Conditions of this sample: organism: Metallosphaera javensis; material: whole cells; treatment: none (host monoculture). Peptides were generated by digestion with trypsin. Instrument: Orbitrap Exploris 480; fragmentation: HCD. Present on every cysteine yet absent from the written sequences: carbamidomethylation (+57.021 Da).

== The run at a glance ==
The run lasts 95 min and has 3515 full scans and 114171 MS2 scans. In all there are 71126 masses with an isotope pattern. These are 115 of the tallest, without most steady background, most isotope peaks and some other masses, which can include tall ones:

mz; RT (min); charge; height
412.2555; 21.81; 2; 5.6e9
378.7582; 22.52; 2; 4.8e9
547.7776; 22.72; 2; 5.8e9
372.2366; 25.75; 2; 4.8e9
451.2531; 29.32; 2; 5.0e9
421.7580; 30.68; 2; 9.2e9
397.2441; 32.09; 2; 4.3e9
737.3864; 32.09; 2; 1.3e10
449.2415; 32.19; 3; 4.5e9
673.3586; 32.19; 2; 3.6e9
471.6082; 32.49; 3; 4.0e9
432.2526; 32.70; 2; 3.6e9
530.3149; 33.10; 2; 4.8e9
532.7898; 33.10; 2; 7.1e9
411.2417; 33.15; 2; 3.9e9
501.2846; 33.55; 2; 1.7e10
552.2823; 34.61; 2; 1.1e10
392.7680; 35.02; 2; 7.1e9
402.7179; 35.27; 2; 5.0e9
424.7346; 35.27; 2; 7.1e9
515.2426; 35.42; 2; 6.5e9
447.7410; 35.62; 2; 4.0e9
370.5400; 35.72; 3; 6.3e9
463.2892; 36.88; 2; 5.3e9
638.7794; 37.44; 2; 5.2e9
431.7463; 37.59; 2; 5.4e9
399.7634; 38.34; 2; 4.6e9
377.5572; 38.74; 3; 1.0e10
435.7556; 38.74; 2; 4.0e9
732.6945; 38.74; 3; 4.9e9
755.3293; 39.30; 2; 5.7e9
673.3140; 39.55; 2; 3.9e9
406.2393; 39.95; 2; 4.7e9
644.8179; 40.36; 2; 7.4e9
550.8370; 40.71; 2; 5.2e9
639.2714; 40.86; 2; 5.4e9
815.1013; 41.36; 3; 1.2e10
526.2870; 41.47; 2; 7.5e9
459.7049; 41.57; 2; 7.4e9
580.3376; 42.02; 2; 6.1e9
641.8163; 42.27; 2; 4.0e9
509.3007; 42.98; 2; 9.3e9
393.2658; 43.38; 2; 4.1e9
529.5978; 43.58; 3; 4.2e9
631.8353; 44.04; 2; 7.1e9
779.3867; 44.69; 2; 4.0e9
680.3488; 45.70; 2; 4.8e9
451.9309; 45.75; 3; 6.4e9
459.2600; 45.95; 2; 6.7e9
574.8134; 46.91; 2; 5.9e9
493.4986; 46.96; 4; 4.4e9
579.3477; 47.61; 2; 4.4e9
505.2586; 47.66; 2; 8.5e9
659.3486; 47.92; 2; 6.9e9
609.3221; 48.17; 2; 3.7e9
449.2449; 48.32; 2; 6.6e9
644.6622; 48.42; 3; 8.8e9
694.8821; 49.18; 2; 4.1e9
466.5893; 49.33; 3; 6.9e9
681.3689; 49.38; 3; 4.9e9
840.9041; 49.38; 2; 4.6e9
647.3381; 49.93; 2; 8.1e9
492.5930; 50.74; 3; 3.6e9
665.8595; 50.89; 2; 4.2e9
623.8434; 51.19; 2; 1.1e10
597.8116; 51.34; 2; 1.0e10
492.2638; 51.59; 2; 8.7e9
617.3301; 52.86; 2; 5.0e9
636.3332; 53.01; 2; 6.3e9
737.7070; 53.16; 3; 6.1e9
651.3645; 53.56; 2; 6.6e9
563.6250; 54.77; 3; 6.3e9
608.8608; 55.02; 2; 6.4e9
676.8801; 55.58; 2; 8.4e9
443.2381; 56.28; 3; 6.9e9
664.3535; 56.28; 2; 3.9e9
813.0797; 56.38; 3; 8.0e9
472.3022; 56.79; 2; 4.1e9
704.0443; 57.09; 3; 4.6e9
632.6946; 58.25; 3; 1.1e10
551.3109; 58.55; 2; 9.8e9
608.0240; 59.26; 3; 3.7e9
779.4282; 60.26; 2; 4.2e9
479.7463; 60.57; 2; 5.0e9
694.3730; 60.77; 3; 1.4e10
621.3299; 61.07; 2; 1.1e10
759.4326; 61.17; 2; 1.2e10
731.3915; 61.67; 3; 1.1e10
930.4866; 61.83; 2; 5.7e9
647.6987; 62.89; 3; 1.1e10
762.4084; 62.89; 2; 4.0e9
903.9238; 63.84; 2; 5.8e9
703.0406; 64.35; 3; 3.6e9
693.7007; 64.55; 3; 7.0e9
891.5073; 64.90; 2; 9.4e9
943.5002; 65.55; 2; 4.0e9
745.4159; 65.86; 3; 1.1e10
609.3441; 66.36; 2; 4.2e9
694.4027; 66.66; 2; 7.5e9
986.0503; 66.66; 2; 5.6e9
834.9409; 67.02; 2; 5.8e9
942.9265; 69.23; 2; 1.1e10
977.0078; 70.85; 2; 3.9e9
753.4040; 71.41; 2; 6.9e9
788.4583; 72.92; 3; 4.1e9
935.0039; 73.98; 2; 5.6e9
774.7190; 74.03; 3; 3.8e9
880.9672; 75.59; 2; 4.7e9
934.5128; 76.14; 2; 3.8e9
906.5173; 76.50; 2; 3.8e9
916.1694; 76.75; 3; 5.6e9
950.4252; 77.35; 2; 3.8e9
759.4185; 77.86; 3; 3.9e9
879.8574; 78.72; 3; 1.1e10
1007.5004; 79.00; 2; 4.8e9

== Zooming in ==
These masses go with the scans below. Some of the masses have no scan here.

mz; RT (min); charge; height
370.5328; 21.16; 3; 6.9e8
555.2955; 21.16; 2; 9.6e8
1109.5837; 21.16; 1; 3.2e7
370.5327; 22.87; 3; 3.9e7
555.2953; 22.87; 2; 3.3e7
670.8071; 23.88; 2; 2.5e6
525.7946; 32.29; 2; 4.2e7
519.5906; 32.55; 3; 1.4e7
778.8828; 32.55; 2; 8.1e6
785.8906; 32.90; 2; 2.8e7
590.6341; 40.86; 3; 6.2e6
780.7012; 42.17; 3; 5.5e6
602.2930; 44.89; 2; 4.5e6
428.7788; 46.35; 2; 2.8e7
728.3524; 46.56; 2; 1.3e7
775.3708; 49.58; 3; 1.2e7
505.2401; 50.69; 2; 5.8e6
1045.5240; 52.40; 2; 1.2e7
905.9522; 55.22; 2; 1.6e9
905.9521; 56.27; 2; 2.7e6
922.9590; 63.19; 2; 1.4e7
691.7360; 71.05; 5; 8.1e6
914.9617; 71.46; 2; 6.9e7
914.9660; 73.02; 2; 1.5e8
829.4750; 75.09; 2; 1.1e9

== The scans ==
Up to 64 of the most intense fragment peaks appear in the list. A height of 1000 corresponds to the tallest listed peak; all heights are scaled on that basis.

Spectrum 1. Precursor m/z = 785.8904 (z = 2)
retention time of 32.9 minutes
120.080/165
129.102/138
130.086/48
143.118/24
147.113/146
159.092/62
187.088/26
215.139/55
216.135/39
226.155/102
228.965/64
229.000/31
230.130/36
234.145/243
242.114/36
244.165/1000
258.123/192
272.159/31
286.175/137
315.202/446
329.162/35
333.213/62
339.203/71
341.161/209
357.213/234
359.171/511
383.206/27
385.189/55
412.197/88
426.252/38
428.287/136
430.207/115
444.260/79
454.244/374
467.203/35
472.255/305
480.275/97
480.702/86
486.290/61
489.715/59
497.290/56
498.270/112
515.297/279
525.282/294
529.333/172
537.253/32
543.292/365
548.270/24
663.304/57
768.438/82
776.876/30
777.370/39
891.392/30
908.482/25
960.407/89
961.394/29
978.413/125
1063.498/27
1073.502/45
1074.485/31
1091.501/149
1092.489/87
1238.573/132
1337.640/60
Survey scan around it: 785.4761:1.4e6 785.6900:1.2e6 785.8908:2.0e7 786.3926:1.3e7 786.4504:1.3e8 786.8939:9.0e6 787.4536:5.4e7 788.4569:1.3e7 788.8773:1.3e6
Possible identities:
#1 K(me)EFEDNNSIFVSK (0.55)
#2 KE(me)FEDNNSIFVSK (0.30)
The site of the modification is ambiguous.
Assigned peaks (top candidate):
* 120.080 = immonium F
* 129.102 = y1-H2O
* 130.086 = y1-NH3
* 147.113 = y1
* 216.135 = y2-H2O
* 234.145 = y2
* 244.165 = a2
* 272.159 = b2
* 315.202 = y3-H2O
* 333.213 = y3
* 480.275 = y4
* 480.702 = b8-H2O++
* 489.715 = b8++
* 537.253 = b9-H2O++
* 548.270 = b4
* 663.304 = b5
* 776.876 = prec-H2O++
* 777.370 = prec-NH3++
* 891.392 = b7
* 908.482 = y8
* 960.407 = b8-H2O
* 961.394 = b8-NH3
* 978.413 = b8
* 1063.498 = a9
* 1073.502 = b9-H2O
* 1074.485 = b9-NH3
* 1091.501 = b9
* 1238.573 = b10
* 1337.640 = b11

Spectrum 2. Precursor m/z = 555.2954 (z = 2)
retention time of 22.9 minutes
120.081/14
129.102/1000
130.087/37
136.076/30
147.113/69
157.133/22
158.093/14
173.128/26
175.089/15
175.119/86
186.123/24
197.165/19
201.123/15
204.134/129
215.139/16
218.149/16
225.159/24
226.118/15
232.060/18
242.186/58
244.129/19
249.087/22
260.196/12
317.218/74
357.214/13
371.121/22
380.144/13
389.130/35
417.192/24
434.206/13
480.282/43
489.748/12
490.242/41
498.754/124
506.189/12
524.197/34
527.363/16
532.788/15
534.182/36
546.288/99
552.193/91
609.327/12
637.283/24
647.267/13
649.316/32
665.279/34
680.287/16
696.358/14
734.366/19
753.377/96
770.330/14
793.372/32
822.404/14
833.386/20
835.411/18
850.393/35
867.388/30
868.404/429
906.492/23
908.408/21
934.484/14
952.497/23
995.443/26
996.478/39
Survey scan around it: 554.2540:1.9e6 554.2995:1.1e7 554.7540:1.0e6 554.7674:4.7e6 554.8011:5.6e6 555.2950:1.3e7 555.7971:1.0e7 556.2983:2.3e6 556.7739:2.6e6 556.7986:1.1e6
Possible identities:
#1 LKDGSEYIGK (0.99)
Assigned peaks:
* 129.102 = y1-H2O
* 130.087 = y1-NH3
* 136.076 = immonium Y
* 147.113 = y1
* 186.123 = y2-H2O
* 204.134 = y2
* 225.159 = b2-NH3
* 242.186 = b2
* 244.129 = int(KD)
* 317.218 = y3
* 357.214 = b3
* 380.144 = int(SEY)
* 389.130 = int(DGSE)
* 480.282 = y4
* 489.748 = y9-H2O++
* 490.242 = y9-NH3++
* 498.754 = y9++
* 546.288 = prec-H2O++
* 609.327 = y5
* 696.358 = y6
* 753.377 = y7
* 793.372 = b7
* 850.393 = y8-H2O
* 868.404 = y8

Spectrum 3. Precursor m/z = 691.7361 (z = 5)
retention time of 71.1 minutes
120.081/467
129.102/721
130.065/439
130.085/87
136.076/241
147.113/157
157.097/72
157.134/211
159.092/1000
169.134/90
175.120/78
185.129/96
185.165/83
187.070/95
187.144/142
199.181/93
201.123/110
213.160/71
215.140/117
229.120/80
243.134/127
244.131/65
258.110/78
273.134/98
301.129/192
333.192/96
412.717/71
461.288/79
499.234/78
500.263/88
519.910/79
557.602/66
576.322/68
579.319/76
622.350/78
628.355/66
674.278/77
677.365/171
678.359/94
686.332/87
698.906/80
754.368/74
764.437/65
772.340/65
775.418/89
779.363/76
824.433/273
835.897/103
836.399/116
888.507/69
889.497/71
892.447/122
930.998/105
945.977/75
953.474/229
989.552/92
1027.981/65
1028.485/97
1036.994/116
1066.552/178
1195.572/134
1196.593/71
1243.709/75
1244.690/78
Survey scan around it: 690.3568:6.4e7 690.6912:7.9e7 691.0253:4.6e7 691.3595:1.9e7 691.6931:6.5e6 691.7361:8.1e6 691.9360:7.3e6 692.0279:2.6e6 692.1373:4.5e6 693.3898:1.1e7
Possible identities:
#1 HYAKPVGEDMWKDLIDSSWELEFTDKWK via the M+1 peak (0.99)
Assigned peaks:
* 120.081 = immonium F
* 129.102 = y1-H2O
* 130.085 = y1-NH3
* 136.076 = immonium Y
* 147.113 = y1
* 157.097 = int(VG)
* 159.092 = immonium W
* 187.070 = int(GE)
* 201.123 = int(DL-CO)
* 215.140 = int(EL-CO)
* 229.120 = int(DL)
* 243.134 = int(EL)
* 244.131 = int(KD)
* 273.134 = a2
* 301.129 = b2
* 333.192 = y2
* 412.717 = y6++
* 461.288 = y3
* 500.263 = b4
* 519.910 = b13+++
* 557.602 = b14+++
* 576.322 = y4
* 677.365 = y5
* 779.363 = b13++
* 824.433 = y6
* 835.897 = b14++
* 836.399 = b14++ 13C
* 892.447 = b15++
* 953.474 = y7
* 1027.981 = b18-H2O++
* 1028.485 = b18-NH3++
* 1036.994 = b18++
* 1066.552 = y8

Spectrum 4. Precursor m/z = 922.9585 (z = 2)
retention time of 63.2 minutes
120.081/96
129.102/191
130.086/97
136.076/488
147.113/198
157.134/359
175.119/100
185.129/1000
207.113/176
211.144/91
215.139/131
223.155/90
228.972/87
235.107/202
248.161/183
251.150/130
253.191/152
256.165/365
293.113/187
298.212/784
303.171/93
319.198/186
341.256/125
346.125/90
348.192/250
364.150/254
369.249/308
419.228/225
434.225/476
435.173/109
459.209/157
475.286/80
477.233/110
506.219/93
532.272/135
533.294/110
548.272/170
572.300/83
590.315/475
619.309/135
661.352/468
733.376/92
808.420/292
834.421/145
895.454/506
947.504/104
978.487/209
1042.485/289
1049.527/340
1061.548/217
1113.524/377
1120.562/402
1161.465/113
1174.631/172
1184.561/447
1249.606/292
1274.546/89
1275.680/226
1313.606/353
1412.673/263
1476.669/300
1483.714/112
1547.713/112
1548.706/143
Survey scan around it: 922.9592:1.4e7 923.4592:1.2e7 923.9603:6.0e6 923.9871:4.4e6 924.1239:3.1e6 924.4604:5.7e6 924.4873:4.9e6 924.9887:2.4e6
Possible identities:
#1 LALAYEAAM(ox)SFAGVDATK (0.99)
Assigned peaks:
* 120.081 = immonium F
* 129.102 = y1-H2O
* 130.086 = y1-NH3
* 136.076 = immonium Y
* 147.113 = y1
* 157.134 = a2
* 185.129 = b2
* 207.113 = int(AY-CO)
* 235.107 = int(AY)
* 248.161 = y2
* 256.165 = int(ALA)
* 293.113 = int(YE)
* 298.212 = b3
* 319.198 = y3
* 341.256 = a4
* 348.192 = int(LAY)
* 364.150 = int(AYE)
* 369.249 = b4
* 419.228 = int(ALAY)
* 434.225 = y4
* 477.233 = int(LAYE)
* 533.294 = y5
* 572.300 = y6-H2O
* 590.315 = y6
* 661.352 = b6
* 808.420 = y8
* 895.454 = y9
* 978.487 = y10-CH4SO
* 1042.485 = y10
* 1049.527 = y11-CH4SO
* 1113.524 = y11
* 1120.562 = y12-CH4SO
* 1184.561 = b11
* 1249.606 = y13-CH4SO
* 1313.606 = y13
* 1412.673 = y14-CH4SO
* 1476.669 = y14
* 1483.714 = y15-CH4SO
* 1547.713 = y15
* 1548.706 = y15 13C

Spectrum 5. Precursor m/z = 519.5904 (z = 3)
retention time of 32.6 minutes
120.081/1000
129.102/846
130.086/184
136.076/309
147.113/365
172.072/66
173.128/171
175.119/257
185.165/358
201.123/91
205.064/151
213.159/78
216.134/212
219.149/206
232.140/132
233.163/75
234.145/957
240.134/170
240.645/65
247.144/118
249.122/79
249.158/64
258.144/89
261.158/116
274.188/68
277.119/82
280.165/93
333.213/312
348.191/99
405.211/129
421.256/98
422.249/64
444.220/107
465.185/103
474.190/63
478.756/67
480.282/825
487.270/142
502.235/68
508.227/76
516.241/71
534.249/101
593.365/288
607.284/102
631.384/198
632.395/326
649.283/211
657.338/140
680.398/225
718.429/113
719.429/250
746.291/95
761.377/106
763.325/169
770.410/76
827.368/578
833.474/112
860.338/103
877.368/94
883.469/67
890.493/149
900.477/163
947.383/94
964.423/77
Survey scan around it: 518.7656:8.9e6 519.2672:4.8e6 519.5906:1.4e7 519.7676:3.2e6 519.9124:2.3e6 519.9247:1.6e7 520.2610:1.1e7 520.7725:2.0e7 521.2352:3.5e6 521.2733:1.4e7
Possible identities:
#1 KEFEDNNSIFVSK (0.99)
Assigned peaks:
* 120.081 = immonium F
* 129.102 = y1-H2O
* 130.086 = y1-NH3
* 147.113 = y1
* 173.128 = int(SI-CO)
* 201.123 = int(SI)
* 216.134 = y2-H2O
* 219.149 = int(FV-CO)
* 233.163 = int(IF-CO)
* 234.145 = y2
* 240.134 = b2-H2O
* 240.645 = y4++
* 247.144 = int(FV)
* 249.122 = int(EF-CO)
* 258.144 = b2
* 261.158 = int(IF)
* 277.119 = int(EF)
* 333.213 = y3
* 348.191 = int(SIF)
* 405.211 = b3
* 474.190 = b8-NH3++
* 480.282 = y4
* 516.241 = b4-H2O
* 593.365 = y5
* 649.283 = b5
* 680.398 = y6
* 763.325 = b6
* 860.338 = b7-NH3
* 877.368 = b7
* 947.383 = b8-NH3

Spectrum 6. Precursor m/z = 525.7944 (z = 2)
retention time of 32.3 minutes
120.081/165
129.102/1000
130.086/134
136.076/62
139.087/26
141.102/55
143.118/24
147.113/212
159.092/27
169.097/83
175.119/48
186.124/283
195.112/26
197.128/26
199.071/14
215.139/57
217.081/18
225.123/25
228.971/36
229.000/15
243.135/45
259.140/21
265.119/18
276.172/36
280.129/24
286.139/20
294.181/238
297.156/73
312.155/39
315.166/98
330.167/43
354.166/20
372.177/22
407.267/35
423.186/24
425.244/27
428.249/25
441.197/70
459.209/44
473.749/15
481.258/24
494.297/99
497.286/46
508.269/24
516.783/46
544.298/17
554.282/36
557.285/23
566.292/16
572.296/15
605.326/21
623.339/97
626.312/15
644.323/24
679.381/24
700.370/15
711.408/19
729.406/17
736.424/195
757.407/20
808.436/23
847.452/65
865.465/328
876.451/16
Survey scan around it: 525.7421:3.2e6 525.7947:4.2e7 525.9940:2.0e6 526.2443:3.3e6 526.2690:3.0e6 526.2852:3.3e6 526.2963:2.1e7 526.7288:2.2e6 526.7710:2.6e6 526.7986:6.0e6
Possible identities:
#1 GKELESIFK (0.99)
Assigned peaks:
* 120.081 = immonium F
* 129.102 = y1-H2O
* 130.086 = y1-NH3
* 147.113 = y1
* 169.097 = b2-NH3
* 186.124 = b2
* 199.071 = int(ES-H2O)
* 215.139 = int(EL-CO)
* 217.081 = int(ES)
* 225.123 = int(EL-H2O)
* 243.135 = int(EL)
* 276.172 = y2-H2O
* 294.181 = y2
* 297.156 = b3-H2O
* 312.155 = int(LES-H2O)
* 315.166 = b3
* 330.167 = int(LES)
* 354.166 = int(ELE-H2O)
* 372.177 = int(ELE)
* 407.267 = y3
* 428.249 = b4
* 459.209 = int(ELES)
* 494.297 = y4
* 497.286 = y8++
* 605.326 = y5-H2O
* 623.339 = y5
* 626.312 = b6-H2O
* 644.323 = b6
* 736.424 = y6
* 757.407 = b7
* 847.452 = y7-H2O
* 865.465 = y7

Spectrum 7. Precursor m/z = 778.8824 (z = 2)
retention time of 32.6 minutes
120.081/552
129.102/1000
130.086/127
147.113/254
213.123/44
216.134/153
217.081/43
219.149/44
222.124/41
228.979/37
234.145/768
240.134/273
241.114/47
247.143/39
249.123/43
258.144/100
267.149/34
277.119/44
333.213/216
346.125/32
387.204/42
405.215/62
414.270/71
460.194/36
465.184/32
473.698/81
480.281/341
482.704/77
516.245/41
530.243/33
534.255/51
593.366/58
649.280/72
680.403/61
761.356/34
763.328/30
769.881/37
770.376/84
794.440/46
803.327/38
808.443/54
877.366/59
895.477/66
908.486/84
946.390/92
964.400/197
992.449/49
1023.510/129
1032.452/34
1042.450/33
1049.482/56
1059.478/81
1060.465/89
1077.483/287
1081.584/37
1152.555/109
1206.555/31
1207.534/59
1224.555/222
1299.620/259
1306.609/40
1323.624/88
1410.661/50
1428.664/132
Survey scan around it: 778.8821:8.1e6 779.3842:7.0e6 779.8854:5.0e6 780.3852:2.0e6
Same neutral mass as scan 5, at another charge and at about the same time. The peaks in common include that scan's b6, b7, y1, y2, y3, y4, y5 and y6.
Possible identities:
#1 KEFEDNNSIFVSK (0.99)
Assigned peaks:
* 120.081 = immonium F
* 129.102 = y1-H2O
* 130.086 = y1-NH3
* 147.113 = y1
* 216.134 = y2-H2O
* 219.149 = int(FV-CO)
* 234.145 = y2
* 240.134 = b2-H2O
* 247.143 = int(FV)
* 249.123 = int(EF-CO)
* 258.144 = b2
* 277.119 = int(EF)
* 333.213 = y3
* 387.204 = b3-H2O
* 405.215 = b3
* 473.698 = b8-H2O++
* 480.281 = y4
* 482.704 = b8++
* 516.245 = b4-H2O
* 530.243 = b9-H2O++
* 534.255 = b4
* 593.366 = y5
* 649.280 = b5
* 680.403 = y6
* 763.328 = b6
* 769.881 = prec-H2O++
* 770.376 = prec-NH3++
* 794.440 = y7
* 877.366 = b7
* 908.486 = y8
* 946.390 = b8-H2O
* 964.400 = b8
* 1023.510 = y9
* 1049.482 = a9
* 1059.478 = b9-H2O
* 1060.465 = b9-NH3
* 1077.483 = b9
* 1152.555 = y10
* 1207.534 = b10-NH3
* 1224.555 = b10
* 1299.620 = y11
* 1323.624 = b11
* 1410.661 = b12
* 1428.664 = y12

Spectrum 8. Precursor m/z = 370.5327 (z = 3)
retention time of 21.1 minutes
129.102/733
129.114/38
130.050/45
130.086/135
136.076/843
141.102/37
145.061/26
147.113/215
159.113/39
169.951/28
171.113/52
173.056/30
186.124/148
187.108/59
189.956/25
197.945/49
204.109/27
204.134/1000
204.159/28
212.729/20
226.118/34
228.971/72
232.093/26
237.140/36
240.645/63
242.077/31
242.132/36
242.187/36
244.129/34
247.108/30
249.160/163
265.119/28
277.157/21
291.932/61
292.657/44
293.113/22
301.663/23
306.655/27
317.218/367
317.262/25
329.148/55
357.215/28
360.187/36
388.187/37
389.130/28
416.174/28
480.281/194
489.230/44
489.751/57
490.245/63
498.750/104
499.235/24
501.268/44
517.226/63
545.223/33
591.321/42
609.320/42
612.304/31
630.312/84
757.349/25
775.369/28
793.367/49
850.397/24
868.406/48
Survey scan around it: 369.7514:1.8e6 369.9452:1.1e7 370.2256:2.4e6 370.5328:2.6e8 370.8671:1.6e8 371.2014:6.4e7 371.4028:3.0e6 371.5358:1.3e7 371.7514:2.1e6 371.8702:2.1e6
Same neutral mass as scan 2, in a different charge state, but 2 min earlier. Recurring here: that scan's b7, y1, y2, y3, y4, y5, y8 and y9++.
Possible identities:
#1 LKDGSEYIGK (0.99)
Assigned peaks:
* 129.102 = y1-H2O
* 130.086 = y1-NH3
* 136.076 = immonium Y
* 145.061 = int(GS)
* 147.113 = y1
* 159.113 = y3++
* 171.113 = int(IG)
* 173.056 = int(DG)
* 186.124 = y2-H2O
* 187.108 = y2-NH3
* 204.134 = y2
* 240.645 = y4++
* 242.132 = b5-H2O++
* 242.187 = b2
* 244.129 = int(KD)
* 249.160 = int(YI-CO)
* 265.119 = int(EY-CO)
* 277.157 = int(YI)
* 293.113 = int(EY)
* 306.655 = b6-H2O++
* 317.218 = y3
* 357.215 = b3
* 388.187 = b7-H2O++
* 389.130 = int(DGSE)
* 480.281 = y4
* 489.751 = y9-H2O++
* 490.245 = y9-NH3++
* 498.750 = y9++
* 501.268 = b5
* 591.321 = y5-H2O
* 609.320 = y5
* 612.304 = b6-H2O
* 630.312 = b6
* 775.369 = b7-H2O
* 793.367 = b7
* 850.397 = y8-H2O
* 868.406 = y8

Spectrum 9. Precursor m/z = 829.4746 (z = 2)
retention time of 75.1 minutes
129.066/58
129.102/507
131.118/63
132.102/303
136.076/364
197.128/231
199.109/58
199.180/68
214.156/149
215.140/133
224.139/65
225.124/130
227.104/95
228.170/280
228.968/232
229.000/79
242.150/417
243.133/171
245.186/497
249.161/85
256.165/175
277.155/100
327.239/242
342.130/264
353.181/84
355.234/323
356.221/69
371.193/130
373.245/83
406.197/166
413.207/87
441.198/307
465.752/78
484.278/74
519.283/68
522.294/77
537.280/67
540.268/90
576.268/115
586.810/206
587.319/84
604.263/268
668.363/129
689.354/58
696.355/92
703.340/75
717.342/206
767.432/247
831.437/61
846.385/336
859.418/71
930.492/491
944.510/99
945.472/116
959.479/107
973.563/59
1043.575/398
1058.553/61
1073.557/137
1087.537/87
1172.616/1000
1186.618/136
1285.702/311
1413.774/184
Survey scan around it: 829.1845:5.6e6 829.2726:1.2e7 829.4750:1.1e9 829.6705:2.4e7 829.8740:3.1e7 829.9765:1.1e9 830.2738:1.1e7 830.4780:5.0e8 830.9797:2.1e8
Possible identities:
#1 VKVPEDVYIEIQLI (0.99)
Assigned peaks:
* 132.102 = y1
* 136.076 = immonium Y
* 197.128 = int(VP)
* 199.109 = int(PE-CO)
* 214.156 = int(IQ-CO)
* 215.140 = int(IE-CO)
* 225.124 = int(IE-H2O)
* 227.104 = int(PE)
* 228.170 = b2
* 242.150 = int(IQ)
* 243.133 = int(IE)
* 245.186 = y2
* 249.161 = int(YI-CO)
* 277.155 = int(YI)
* 327.239 = b3
* 342.130 = int(PED)
* 353.181 = int(EIQ-H2O)
* 355.234 = y3-H2O
* 356.221 = y3-NH3
* 371.193 = int(EIQ)
* 373.245 = y3
* 406.197 = int(YIE)
* 441.198 = int(VPED)
* 465.752 = b8++
* 484.278 = int(IEIQ)
* 519.283 = int(YIEI)
* 522.294 = b9++
* 586.810 = b10++
* 604.263 = int(PEDVY)
* 668.363 = b6
* 717.342 = int(PEDVYI)
* 767.432 = b7
* 930.492 = b8
* 973.563 = y8-NH3
* 1043.575 = b9
* 1172.616 = b10
* 1285.702 = b11
* 1413.774 = b12

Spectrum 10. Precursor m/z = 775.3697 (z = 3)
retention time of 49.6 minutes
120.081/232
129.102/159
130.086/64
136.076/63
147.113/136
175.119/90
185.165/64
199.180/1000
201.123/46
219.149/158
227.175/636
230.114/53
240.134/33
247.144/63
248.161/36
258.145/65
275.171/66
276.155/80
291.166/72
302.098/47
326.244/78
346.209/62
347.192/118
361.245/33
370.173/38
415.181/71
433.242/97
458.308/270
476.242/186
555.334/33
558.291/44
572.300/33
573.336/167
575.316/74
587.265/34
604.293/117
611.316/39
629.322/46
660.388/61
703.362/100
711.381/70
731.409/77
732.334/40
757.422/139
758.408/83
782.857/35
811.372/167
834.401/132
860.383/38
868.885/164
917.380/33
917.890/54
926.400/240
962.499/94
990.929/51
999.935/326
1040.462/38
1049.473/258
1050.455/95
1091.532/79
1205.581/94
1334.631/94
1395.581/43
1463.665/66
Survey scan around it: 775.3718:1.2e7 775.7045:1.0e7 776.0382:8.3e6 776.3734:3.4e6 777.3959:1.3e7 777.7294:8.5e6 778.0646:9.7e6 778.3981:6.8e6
Possible identities:
#1 LIVFDDGTEENEKMVQEAEK (0.75)
Assigned peaks:
* 120.081 = immonium F
* 129.102 = y1-H2O
* 130.086 = y1-NH3
* 147.113 = y1
* 199.180 = a2
* 219.149 = int(VF-CO)
* 227.175 = b2
* 247.144 = int(VF)
* 258.145 = y2-H2O
* 276.155 = y2
* 326.244 = b3
* 347.192 = y3
* 587.265 = y5-NH3
* 604.293 = y5
* 703.362 = b6
* 732.334 = y12++
* 782.857 = y13++
* 811.372 = b14++
* 834.401 = y7
* 868.885 = y15++
* 917.890 = y16-NH3++
* 926.400 = y16++
* 962.499 = y8
* 990.929 = y17-H2O++
* 999.935 = y17++
* 1040.462 = y18-H2O++
* 1049.473 = y18++
* 1091.532 = y9
* 1205.581 = y10
* 1334.631 = y11
* 1463.665 = y12

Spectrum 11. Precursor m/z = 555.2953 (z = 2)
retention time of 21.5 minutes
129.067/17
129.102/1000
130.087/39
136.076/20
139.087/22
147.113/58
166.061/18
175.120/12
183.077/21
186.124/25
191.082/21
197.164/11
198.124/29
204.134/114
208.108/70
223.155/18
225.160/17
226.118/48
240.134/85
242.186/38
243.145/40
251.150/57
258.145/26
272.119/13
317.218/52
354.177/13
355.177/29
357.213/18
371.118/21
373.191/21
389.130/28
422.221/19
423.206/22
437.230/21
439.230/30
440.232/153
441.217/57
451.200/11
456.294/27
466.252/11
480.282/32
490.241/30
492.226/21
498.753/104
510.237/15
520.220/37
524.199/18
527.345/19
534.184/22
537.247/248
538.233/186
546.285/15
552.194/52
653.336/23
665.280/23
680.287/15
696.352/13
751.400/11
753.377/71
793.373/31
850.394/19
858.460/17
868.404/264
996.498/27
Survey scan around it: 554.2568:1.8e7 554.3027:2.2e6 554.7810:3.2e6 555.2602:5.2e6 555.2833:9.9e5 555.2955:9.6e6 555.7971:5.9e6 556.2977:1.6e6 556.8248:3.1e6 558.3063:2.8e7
Same precursor as scan 2. Shared peaks include scan 2's y1, y2, y3, y4, y6, y7, y8 and y9++.
Possible identities:
#1 LKDGSEYIGK (0.99)
Assigned peaks:
* 129.102 = y1-H2O
* 130.087 = y1-NH3
* 136.076 = immonium Y
* 147.113 = y1
* 186.124 = y2-H2O
* 204.134 = y2
* 225.160 = b2-NH3
* 242.186 = b2
* 317.218 = y3
* 357.213 = b3
* 389.130 = int(DGSE)
* 480.282 = y4
* 490.241 = y9-NH3++
* 498.753 = y9++
* 546.285 = prec-H2O++
* 696.352 = y6
* 753.377 = y7
* 793.373 = b7
* 850.394 = y8-H2O
* 868.404 = y8
* 996.498 = y9

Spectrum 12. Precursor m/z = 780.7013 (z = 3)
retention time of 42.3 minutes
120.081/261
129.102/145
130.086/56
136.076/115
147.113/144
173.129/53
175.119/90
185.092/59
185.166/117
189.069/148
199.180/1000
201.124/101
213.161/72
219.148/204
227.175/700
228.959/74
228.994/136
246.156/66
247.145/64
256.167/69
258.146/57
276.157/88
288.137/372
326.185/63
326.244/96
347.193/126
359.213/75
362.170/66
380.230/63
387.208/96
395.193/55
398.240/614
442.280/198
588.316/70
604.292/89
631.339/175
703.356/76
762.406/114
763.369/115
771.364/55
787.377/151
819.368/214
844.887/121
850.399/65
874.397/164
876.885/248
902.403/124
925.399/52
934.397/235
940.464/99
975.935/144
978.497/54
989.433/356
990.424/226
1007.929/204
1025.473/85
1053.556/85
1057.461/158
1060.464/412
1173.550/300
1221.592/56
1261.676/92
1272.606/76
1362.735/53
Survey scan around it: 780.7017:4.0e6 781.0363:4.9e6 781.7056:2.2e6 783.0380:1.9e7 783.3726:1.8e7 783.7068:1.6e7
Possible identities:
#1 LIVFDDGTEENEKM(ox)VQEAEK (0.75)
Assigned peaks:
* 120.081 = immonium F
* 129.102 = y1-H2O
* 130.086 = y1-NH3
* 147.113 = y1
* 199.180 = a2
* 227.175 = b2
* 258.146 = y2-H2O
* 276.157 = y2
* 326.244 = b3
* 347.193 = y3
* 362.170 = int(VFD)
* 604.292 = y5
* 703.356 = b6
* 819.368 = b14++
* 844.887 = y15-CH4SO++
* 850.399 = y7
* 876.885 = y15++
* 902.403 = y16-CH4SO++
* 925.399 = y16-H2O++
* 934.397 = y16++
* 975.935 = y17-CH4SO++
* 978.497 = y8
* 1007.929 = y17++
* 1025.473 = y18-CH4SO++
* 1057.461 = y18++
* 1221.592 = y10

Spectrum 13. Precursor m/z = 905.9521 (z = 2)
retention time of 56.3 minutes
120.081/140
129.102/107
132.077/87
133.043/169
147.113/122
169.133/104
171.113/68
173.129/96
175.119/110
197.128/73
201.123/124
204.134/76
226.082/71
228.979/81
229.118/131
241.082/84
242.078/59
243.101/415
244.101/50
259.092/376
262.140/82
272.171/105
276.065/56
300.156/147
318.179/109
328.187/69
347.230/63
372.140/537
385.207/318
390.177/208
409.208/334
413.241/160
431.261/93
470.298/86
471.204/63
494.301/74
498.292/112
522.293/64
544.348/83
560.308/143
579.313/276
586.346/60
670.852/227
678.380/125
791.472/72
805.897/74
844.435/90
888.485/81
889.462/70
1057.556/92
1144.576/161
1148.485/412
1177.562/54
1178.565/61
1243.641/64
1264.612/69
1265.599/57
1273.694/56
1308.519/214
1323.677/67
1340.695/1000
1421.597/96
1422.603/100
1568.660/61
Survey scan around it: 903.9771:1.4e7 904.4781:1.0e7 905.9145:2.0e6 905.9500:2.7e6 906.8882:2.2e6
Possible identities:
#1 (ac)-AEEVPVSNVEEWKPR (0.99)
Assigned peaks:
* 175.119 = y1
* 243.101 = b2
* 272.171 = y2
* 372.140 = b3
* 471.204 = b4
* 586.346 = y4
* 670.852 = y11++
* 844.435 = y6
* 1144.576 = y9
* 1243.641 = y10
* 1323.677 = y11-NH3
* 1340.695 = y11

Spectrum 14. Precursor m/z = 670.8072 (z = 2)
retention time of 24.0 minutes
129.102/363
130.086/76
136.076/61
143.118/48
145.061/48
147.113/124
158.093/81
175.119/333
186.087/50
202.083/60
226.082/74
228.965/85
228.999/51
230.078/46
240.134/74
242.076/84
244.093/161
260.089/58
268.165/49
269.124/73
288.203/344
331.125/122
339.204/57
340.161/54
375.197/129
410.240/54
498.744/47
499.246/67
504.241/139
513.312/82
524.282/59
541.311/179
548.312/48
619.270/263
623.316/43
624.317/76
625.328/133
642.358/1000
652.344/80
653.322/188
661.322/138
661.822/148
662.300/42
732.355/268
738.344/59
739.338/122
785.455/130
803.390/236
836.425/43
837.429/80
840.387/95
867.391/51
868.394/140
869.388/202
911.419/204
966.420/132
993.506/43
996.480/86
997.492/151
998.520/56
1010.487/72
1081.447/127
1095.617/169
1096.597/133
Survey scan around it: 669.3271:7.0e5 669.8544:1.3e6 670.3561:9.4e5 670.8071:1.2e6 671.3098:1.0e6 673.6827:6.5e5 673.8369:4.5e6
Possible identities:
#1 DSGAVATSNYEAR (0.99)
Assigned peaks:
* 136.076 = immonium Y
* 158.093 = y1-NH3
* 175.119 = y1
* 242.076 = b3-H2O
* 260.089 = b3
* 331.125 = b4
* 375.197 = y3
* 662.300 = prec-NH3++
* 739.338 = y6
* 840.387 = y7
* 911.419 = y8
* 966.420 = b10
* 1010.487 = y9

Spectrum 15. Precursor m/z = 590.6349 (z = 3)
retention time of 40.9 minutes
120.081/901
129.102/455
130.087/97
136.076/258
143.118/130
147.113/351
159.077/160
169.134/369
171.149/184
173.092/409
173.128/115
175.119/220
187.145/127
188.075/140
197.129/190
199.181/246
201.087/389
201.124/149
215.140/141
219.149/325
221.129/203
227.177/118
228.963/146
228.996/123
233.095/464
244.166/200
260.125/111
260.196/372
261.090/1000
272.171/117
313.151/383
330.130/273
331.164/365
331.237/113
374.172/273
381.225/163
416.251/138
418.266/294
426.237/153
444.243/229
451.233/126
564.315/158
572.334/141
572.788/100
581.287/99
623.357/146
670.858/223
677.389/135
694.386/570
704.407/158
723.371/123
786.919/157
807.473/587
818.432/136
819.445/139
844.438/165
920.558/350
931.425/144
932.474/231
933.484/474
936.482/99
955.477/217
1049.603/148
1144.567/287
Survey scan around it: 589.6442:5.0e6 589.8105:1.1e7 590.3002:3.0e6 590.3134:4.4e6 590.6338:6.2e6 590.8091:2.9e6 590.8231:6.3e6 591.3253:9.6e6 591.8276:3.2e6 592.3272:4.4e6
Possible identities:
#1 AEEVPVSNVEEWKPR via the M+1 peak (0.85)
Assigned peaks:
* 173.092 = a2
* 175.119 = y1
* 201.087 = b2
* 272.171 = y2
* 330.130 = b3
* 572.788 = y9++
* 670.858 = y11++
* 844.438 = y6
* 1144.567 = y9

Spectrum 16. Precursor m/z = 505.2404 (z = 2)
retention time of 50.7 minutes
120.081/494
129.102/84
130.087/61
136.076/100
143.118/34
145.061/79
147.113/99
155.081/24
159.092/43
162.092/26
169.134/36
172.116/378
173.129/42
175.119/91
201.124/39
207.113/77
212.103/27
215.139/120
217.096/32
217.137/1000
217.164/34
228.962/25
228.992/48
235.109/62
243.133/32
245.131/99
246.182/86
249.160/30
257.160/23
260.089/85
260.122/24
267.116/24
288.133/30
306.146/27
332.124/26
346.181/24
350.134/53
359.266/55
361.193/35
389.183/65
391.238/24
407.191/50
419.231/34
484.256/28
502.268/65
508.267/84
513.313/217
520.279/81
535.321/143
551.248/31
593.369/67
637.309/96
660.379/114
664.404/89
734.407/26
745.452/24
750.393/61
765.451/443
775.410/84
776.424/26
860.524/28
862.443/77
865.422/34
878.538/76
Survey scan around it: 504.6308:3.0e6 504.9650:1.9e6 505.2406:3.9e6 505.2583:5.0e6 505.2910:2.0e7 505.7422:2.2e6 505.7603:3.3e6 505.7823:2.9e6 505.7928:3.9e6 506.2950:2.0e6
Possible identities:
#1 SGDLEFWR (0.99)
Assigned peaks:
* 120.081 = immonium F
* 145.061 = b2
* 159.092 = immonium W
* 175.119 = y1
* 260.089 = b3
* 508.267 = y3
* 637.309 = y4
* 750.393 = y5
* 865.422 = y6
Apparently also in the isolation window: MITASFLVK, charge 2, m/z 505.29; its peaks: y1 147.113, b2 245.131, y2 246.182, b3 346.181, y3 359.266, y5 593.369, y6 664.404, y7 765.451, y8 878.538

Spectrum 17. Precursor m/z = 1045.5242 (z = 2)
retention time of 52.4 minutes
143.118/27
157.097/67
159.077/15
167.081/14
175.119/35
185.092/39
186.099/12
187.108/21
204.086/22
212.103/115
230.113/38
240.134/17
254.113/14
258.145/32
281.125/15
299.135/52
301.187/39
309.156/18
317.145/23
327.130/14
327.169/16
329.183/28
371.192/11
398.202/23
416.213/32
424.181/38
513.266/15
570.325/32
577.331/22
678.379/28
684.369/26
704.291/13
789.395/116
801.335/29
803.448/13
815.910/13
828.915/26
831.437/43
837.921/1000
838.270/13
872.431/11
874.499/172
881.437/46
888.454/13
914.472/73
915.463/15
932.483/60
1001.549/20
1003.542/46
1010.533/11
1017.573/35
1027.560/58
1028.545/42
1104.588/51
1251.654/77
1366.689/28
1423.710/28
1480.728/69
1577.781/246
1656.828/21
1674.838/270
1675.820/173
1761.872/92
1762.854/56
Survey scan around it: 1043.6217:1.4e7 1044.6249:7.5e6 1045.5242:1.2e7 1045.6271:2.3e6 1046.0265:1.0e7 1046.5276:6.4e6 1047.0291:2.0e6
Possible identities:
#1 ASAVSPPGGDFTEPVTSTTLR (0.99)
Assigned peaks:
* 157.097 = int(SP-CO)
* 159.077 = b2
* 167.081 = int(SP-H2O)
* 175.119 = y1
* 185.092 = int(SP)
* 187.108 = int(VS)
* 212.103 = b3-H2O
* 230.113 = b3
* 240.134 = int(SAV-H2O)
* 258.145 = int(SAV)
* 301.187 = a4
* 309.156 = int(PPGG)
* 327.130 = int(PGGD)
* 329.183 = b4
* 398.202 = b5-H2O
* 416.213 = b5
* 424.181 = int(PPGGD)
* 513.266 = b6
* 577.331 = y5
* 678.379 = y6
* 789.395 = y15++
* 828.915 = y16-H2O++
* 837.921 = y16++
* 872.431 = y17-H2O++
* 874.499 = y8
* 881.437 = y17++
* 1003.542 = y9
* 1104.588 = y10
* 1251.654 = y11
* 1366.689 = y12
* 1423.710 = y13
* 1480.728 = y14
* 1577.781 = y15
* 1656.828 = y16-H2O
* 1674.838 = y16
* 1761.872 = y17

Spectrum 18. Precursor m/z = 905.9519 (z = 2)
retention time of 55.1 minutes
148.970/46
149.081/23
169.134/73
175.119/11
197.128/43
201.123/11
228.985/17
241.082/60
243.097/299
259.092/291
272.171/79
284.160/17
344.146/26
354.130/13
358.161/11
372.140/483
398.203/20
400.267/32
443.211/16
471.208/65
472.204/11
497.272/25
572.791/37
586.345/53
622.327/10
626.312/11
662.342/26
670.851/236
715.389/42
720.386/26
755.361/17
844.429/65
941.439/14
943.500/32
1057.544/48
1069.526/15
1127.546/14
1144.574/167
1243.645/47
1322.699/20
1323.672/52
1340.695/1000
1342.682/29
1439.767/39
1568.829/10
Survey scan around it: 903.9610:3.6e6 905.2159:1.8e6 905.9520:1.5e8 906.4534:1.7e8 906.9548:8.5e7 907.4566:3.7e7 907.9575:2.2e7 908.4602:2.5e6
Same precursor as scan 13. The peaks in common include that scan's y1, y2, y4, y6, y9, y10, y11 and y11++.
Possible identities:
#1 (ac)-AEEVPVSNVEEWKPR (0.99)
Assigned peaks:
* 169.134 = int(VP-CO)
* 175.119 = y1
* 197.128 = int(VP)
* 241.082 = int(EE-H2O)
* 243.097 = b2
* 259.092 = int(EE)
* 272.171 = y2
* 284.160 = int(PVS)
* 344.146 = a3
* 354.130 = b3-H2O
* 358.161 = int(EEV)
* 372.140 = b3
* 398.203 = int(PVSN)
* 400.267 = y3
* 443.211 = a4
* 471.208 = b4
* 472.204 = int(NVEE)
* 497.272 = int(PVSNV)
* 572.791 = y9++
* 586.345 = y4
* 622.327 = y10++
* 626.312 = int(PVSNVE)
* 662.342 = y11-NH3++
* 670.851 = y11++
* 715.389 = y5
* 720.386 = y12++
* 844.429 = y6
* 943.500 = y7
* 1057.544 = y8
* 1127.546 = y9-NH3
* 1144.574 = y9
* 1243.645 = y10
* 1323.672 = y11-NH3
* 1340.695 = y11
* 1439.767 = y12

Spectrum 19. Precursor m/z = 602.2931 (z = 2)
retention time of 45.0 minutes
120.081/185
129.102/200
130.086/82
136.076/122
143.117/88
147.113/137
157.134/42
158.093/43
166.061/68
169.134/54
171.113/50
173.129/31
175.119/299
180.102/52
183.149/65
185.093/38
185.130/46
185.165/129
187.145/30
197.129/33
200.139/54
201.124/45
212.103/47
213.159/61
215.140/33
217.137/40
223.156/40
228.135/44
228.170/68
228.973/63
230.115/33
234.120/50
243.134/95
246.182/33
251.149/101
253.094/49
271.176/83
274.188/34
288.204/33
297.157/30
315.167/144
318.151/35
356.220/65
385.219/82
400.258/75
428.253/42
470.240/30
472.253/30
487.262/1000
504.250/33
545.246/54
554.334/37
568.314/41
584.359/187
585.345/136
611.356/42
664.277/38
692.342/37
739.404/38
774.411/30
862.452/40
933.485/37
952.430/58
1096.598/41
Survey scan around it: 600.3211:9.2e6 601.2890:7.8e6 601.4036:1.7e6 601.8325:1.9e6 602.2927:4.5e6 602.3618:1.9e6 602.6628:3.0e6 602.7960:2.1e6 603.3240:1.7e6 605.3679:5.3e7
Possible identities: unassigned

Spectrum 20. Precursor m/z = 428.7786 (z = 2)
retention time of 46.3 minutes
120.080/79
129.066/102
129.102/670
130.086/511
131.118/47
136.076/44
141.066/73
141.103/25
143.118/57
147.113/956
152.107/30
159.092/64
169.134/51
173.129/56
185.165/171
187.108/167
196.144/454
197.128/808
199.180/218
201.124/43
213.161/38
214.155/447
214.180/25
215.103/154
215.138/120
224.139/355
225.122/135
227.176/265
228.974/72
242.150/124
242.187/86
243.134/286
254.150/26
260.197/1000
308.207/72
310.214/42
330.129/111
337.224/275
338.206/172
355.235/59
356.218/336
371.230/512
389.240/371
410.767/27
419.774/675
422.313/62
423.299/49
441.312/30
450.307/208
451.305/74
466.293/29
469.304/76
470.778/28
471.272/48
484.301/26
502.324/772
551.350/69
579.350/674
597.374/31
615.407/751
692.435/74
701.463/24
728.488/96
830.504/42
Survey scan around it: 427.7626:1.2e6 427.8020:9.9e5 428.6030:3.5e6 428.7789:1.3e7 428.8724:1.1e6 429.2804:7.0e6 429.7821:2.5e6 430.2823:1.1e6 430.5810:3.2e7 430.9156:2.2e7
Possible identities:
#1 QLLLEIK (0.99)
Assigned peaks:
* 129.102 = y1-H2O
* 130.086 = y1-NH3
* 147.113 = y1
* 199.180 = int(LL-CO)
* 214.155 = a2
* 215.138 = int(LE-CO)
* 224.139 = b2-H2O
* 225.122 = b2-NH3
* 227.176 = int(LL)
* 242.150 = b2
* 242.187 = y2-H2O
* 243.134 = int(LE)
* 260.197 = y2
* 308.207 = y5++
* 337.224 = b3-H2O
* 338.206 = b3-NH3
* 355.235 = b3
* 356.218 = int(LLE)
* 371.230 = y3-H2O
* 389.240 = y3
* 419.774 = prec-H2O++
* 450.307 = b4-H2O
* 469.304 = int(LLLE)
* 502.324 = y4
* 579.350 = b5-H2O
* 615.407 = y5
* 692.435 = b6-H2O
* 728.488 = y6

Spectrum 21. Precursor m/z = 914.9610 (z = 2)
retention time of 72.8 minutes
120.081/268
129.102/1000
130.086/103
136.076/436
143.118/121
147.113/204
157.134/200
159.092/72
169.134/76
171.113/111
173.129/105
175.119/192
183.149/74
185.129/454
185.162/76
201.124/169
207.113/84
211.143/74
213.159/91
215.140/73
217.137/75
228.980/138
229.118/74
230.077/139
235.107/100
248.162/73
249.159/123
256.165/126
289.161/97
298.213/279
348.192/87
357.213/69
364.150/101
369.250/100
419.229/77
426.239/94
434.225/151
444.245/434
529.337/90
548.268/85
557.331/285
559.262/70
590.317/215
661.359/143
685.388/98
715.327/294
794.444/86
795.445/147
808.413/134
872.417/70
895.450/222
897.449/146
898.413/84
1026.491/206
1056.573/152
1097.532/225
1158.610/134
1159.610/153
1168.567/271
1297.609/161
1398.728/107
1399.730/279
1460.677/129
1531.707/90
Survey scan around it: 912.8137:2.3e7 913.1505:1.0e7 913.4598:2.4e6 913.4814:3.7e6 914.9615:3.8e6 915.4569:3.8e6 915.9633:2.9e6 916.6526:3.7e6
Against scan 4, the neutral mass is about 15.99 Da lighter. Shared peaks include scan 4's b4, b6, y1, y2, y4, y6, y8 and y9. Moved by the same mass: that scan's b11 to 1168.567, y10 to 1026.491, y11 to 1097.532, y13 to 1297.609, y14 to 1460.677.
Possible identities:
#1 LALAYEAAMSFAGVDATK (0.99)
Assigned peaks:
* 120.081 = immonium F
* 129.102 = y1-H2O
* 130.086 = y1-NH3
* 136.076 = immonium Y
* 147.113 = y1
* 157.134 = a2
* 185.129 = b2
* 248.162 = y2
* 256.165 = int(ALA)
* 298.213 = b3
* 348.192 = int(LAY)
* 364.150 = int(AYE)
* 369.250 = b4
* 419.229 = int(ALAY)
* 434.225 = y4
* 590.317 = y6
* 661.359 = b6
* 808.413 = y8
* 895.450 = y9
* 1026.491 = y10
* 1097.532 = y11
* 1168.567 = b11
* 1297.609 = y13
* 1460.677 = y14
* 1531.707 = y15

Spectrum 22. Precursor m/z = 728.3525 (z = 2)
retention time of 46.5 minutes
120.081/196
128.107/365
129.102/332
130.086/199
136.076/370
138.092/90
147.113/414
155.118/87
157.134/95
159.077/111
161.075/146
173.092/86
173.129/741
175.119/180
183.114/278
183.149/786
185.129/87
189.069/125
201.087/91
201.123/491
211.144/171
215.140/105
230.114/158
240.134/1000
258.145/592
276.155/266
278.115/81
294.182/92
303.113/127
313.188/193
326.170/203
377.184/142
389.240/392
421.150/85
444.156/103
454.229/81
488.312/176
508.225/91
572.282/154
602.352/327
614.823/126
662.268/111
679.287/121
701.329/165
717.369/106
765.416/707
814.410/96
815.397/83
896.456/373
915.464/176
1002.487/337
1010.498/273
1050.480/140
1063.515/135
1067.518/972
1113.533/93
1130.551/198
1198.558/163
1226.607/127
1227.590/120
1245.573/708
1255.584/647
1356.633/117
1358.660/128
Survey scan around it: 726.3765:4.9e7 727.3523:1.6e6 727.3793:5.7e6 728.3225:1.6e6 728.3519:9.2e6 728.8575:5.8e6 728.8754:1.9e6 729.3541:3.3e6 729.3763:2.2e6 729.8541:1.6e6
Possible identities:
#1 VTGMGNMYNVIEK (0.99)
Assigned peaks:
* 129.102 = y1-H2O
* 130.086 = y1-NH3
* 136.076 = immonium Y
* 147.113 = y1
* 159.077 = int(TG)
* 161.075 = int(GM-CO)
* 173.129 = a2
* 183.114 = b2-H2O
* 189.069 = int(GM)
* 201.123 = b2
* 240.134 = b3-H2O
* 258.145 = b3
* 276.155 = y2
* 278.115 = int(YN)
* 303.113 = int(MGN)
* 377.184 = int(YNV)
* 389.240 = y3
* 488.312 = y4
* 508.225 = int(MYNV)
* 602.352 = y5
* 765.416 = y6
* 896.456 = y7
* 1010.498 = y8
* 1067.518 = y9
* 1198.558 = y10
* 1255.584 = y11
* 1356.633 = y12

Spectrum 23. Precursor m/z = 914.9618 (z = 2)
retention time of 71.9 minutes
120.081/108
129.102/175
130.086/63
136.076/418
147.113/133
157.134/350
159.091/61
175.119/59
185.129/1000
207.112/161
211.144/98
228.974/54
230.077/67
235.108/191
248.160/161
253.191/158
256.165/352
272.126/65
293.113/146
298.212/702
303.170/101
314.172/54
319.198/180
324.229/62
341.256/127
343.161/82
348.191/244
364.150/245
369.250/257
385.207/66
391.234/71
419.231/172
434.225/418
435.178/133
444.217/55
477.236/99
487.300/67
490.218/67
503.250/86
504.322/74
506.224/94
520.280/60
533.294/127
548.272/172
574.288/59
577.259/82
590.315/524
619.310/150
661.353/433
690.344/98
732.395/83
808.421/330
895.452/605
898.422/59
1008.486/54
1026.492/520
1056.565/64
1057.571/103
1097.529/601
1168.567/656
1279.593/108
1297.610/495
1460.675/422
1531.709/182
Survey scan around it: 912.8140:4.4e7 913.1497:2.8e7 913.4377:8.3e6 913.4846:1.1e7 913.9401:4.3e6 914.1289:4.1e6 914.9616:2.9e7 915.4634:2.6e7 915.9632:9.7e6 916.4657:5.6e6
Same precursor as scan 21. Shared peaks include scan 21's y6, y8, y9, y10, y11, y13, y14 and y15.
Possible identities:
#1 LALAYEAAMSFAGVDATK (0.99)
Assigned peaks:
* 120.081 = immonium F
* 129.102 = y1-H2O
* 130.086 = y1-NH3
* 136.076 = immonium Y
* 147.113 = y1
* 157.134 = a2
* 185.129 = b2
* 207.112 = int(AY-CO)
* 235.108 = int(AY)
* 248.160 = y2
* 256.165 = int(ALA)
* 272.126 = int(EAA)
* 293.113 = int(YE)
* 298.212 = b3
* 319.198 = y3
* 341.256 = a4
* 343.161 = int(AGVD)
* 348.191 = int(LAY)
* 364.150 = int(AYE)
* 369.250 = b4
* 419.231 = int(ALAY)
* 434.225 = y4
* 477.236 = int(LAYE)
* 533.294 = y5
* 590.315 = y6
* 661.353 = b6
* 732.395 = b7
* 808.421 = y8
* 895.452 = y9
* 1008.486 = y10-H2O
* 1026.492 = y10
* 1097.529 = y11
* 1168.567 = b11
* 1279.593 = y13-H2O
* 1297.610 = y13
* 1460.675 = y14
* 1531.709 = y15

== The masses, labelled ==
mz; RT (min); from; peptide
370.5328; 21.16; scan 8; LKDGSEYIGK
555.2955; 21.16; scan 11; LKDGSEYIGK
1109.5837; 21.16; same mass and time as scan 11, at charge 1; LKDGSEYIGK
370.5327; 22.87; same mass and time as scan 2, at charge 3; LKDGSEYIGK
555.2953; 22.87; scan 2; LKDGSEYIGK
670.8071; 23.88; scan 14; DSGAVATSNYEAR
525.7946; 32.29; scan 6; GKELESIFK
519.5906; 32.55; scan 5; KEFEDNNSIFVSK
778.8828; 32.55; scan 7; KEFEDNNSIFVSK
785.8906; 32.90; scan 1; K(me)EFEDNNSIFVSK (site uncertain)
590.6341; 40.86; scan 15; AEEVPVSNVEEWKPR via the M+1 peak
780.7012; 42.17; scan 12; LIVFDDGTEENEKM(ox)VQEAEK (uncertain)
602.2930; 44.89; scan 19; unlabelled
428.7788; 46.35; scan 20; QLLLEIK
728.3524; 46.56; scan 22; VTGMGNMYNVIEK
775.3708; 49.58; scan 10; LIVFDDGTEENEKMVQEAEK (uncertain)
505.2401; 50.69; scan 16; SGDLEFWR
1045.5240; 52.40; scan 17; ASAVSPPGGDFTEPVTSTTLR
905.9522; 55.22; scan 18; (ac)-AEEVPVSNVEEWKPR
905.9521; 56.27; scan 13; (ac)-AEEVPVSNVEEWKPR
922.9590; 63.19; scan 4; LALAYEAAM(ox)SFAGVDATK
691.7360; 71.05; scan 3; HYAKPVGEDMWKDLIDSSWELEFTDKWK via the M+1 peak
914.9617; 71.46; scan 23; LALAYEAAMSFAGVDATK
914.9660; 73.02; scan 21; LALAYEAAMSFAGVDATK
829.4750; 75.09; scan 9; VKVPEDVYIEIQLI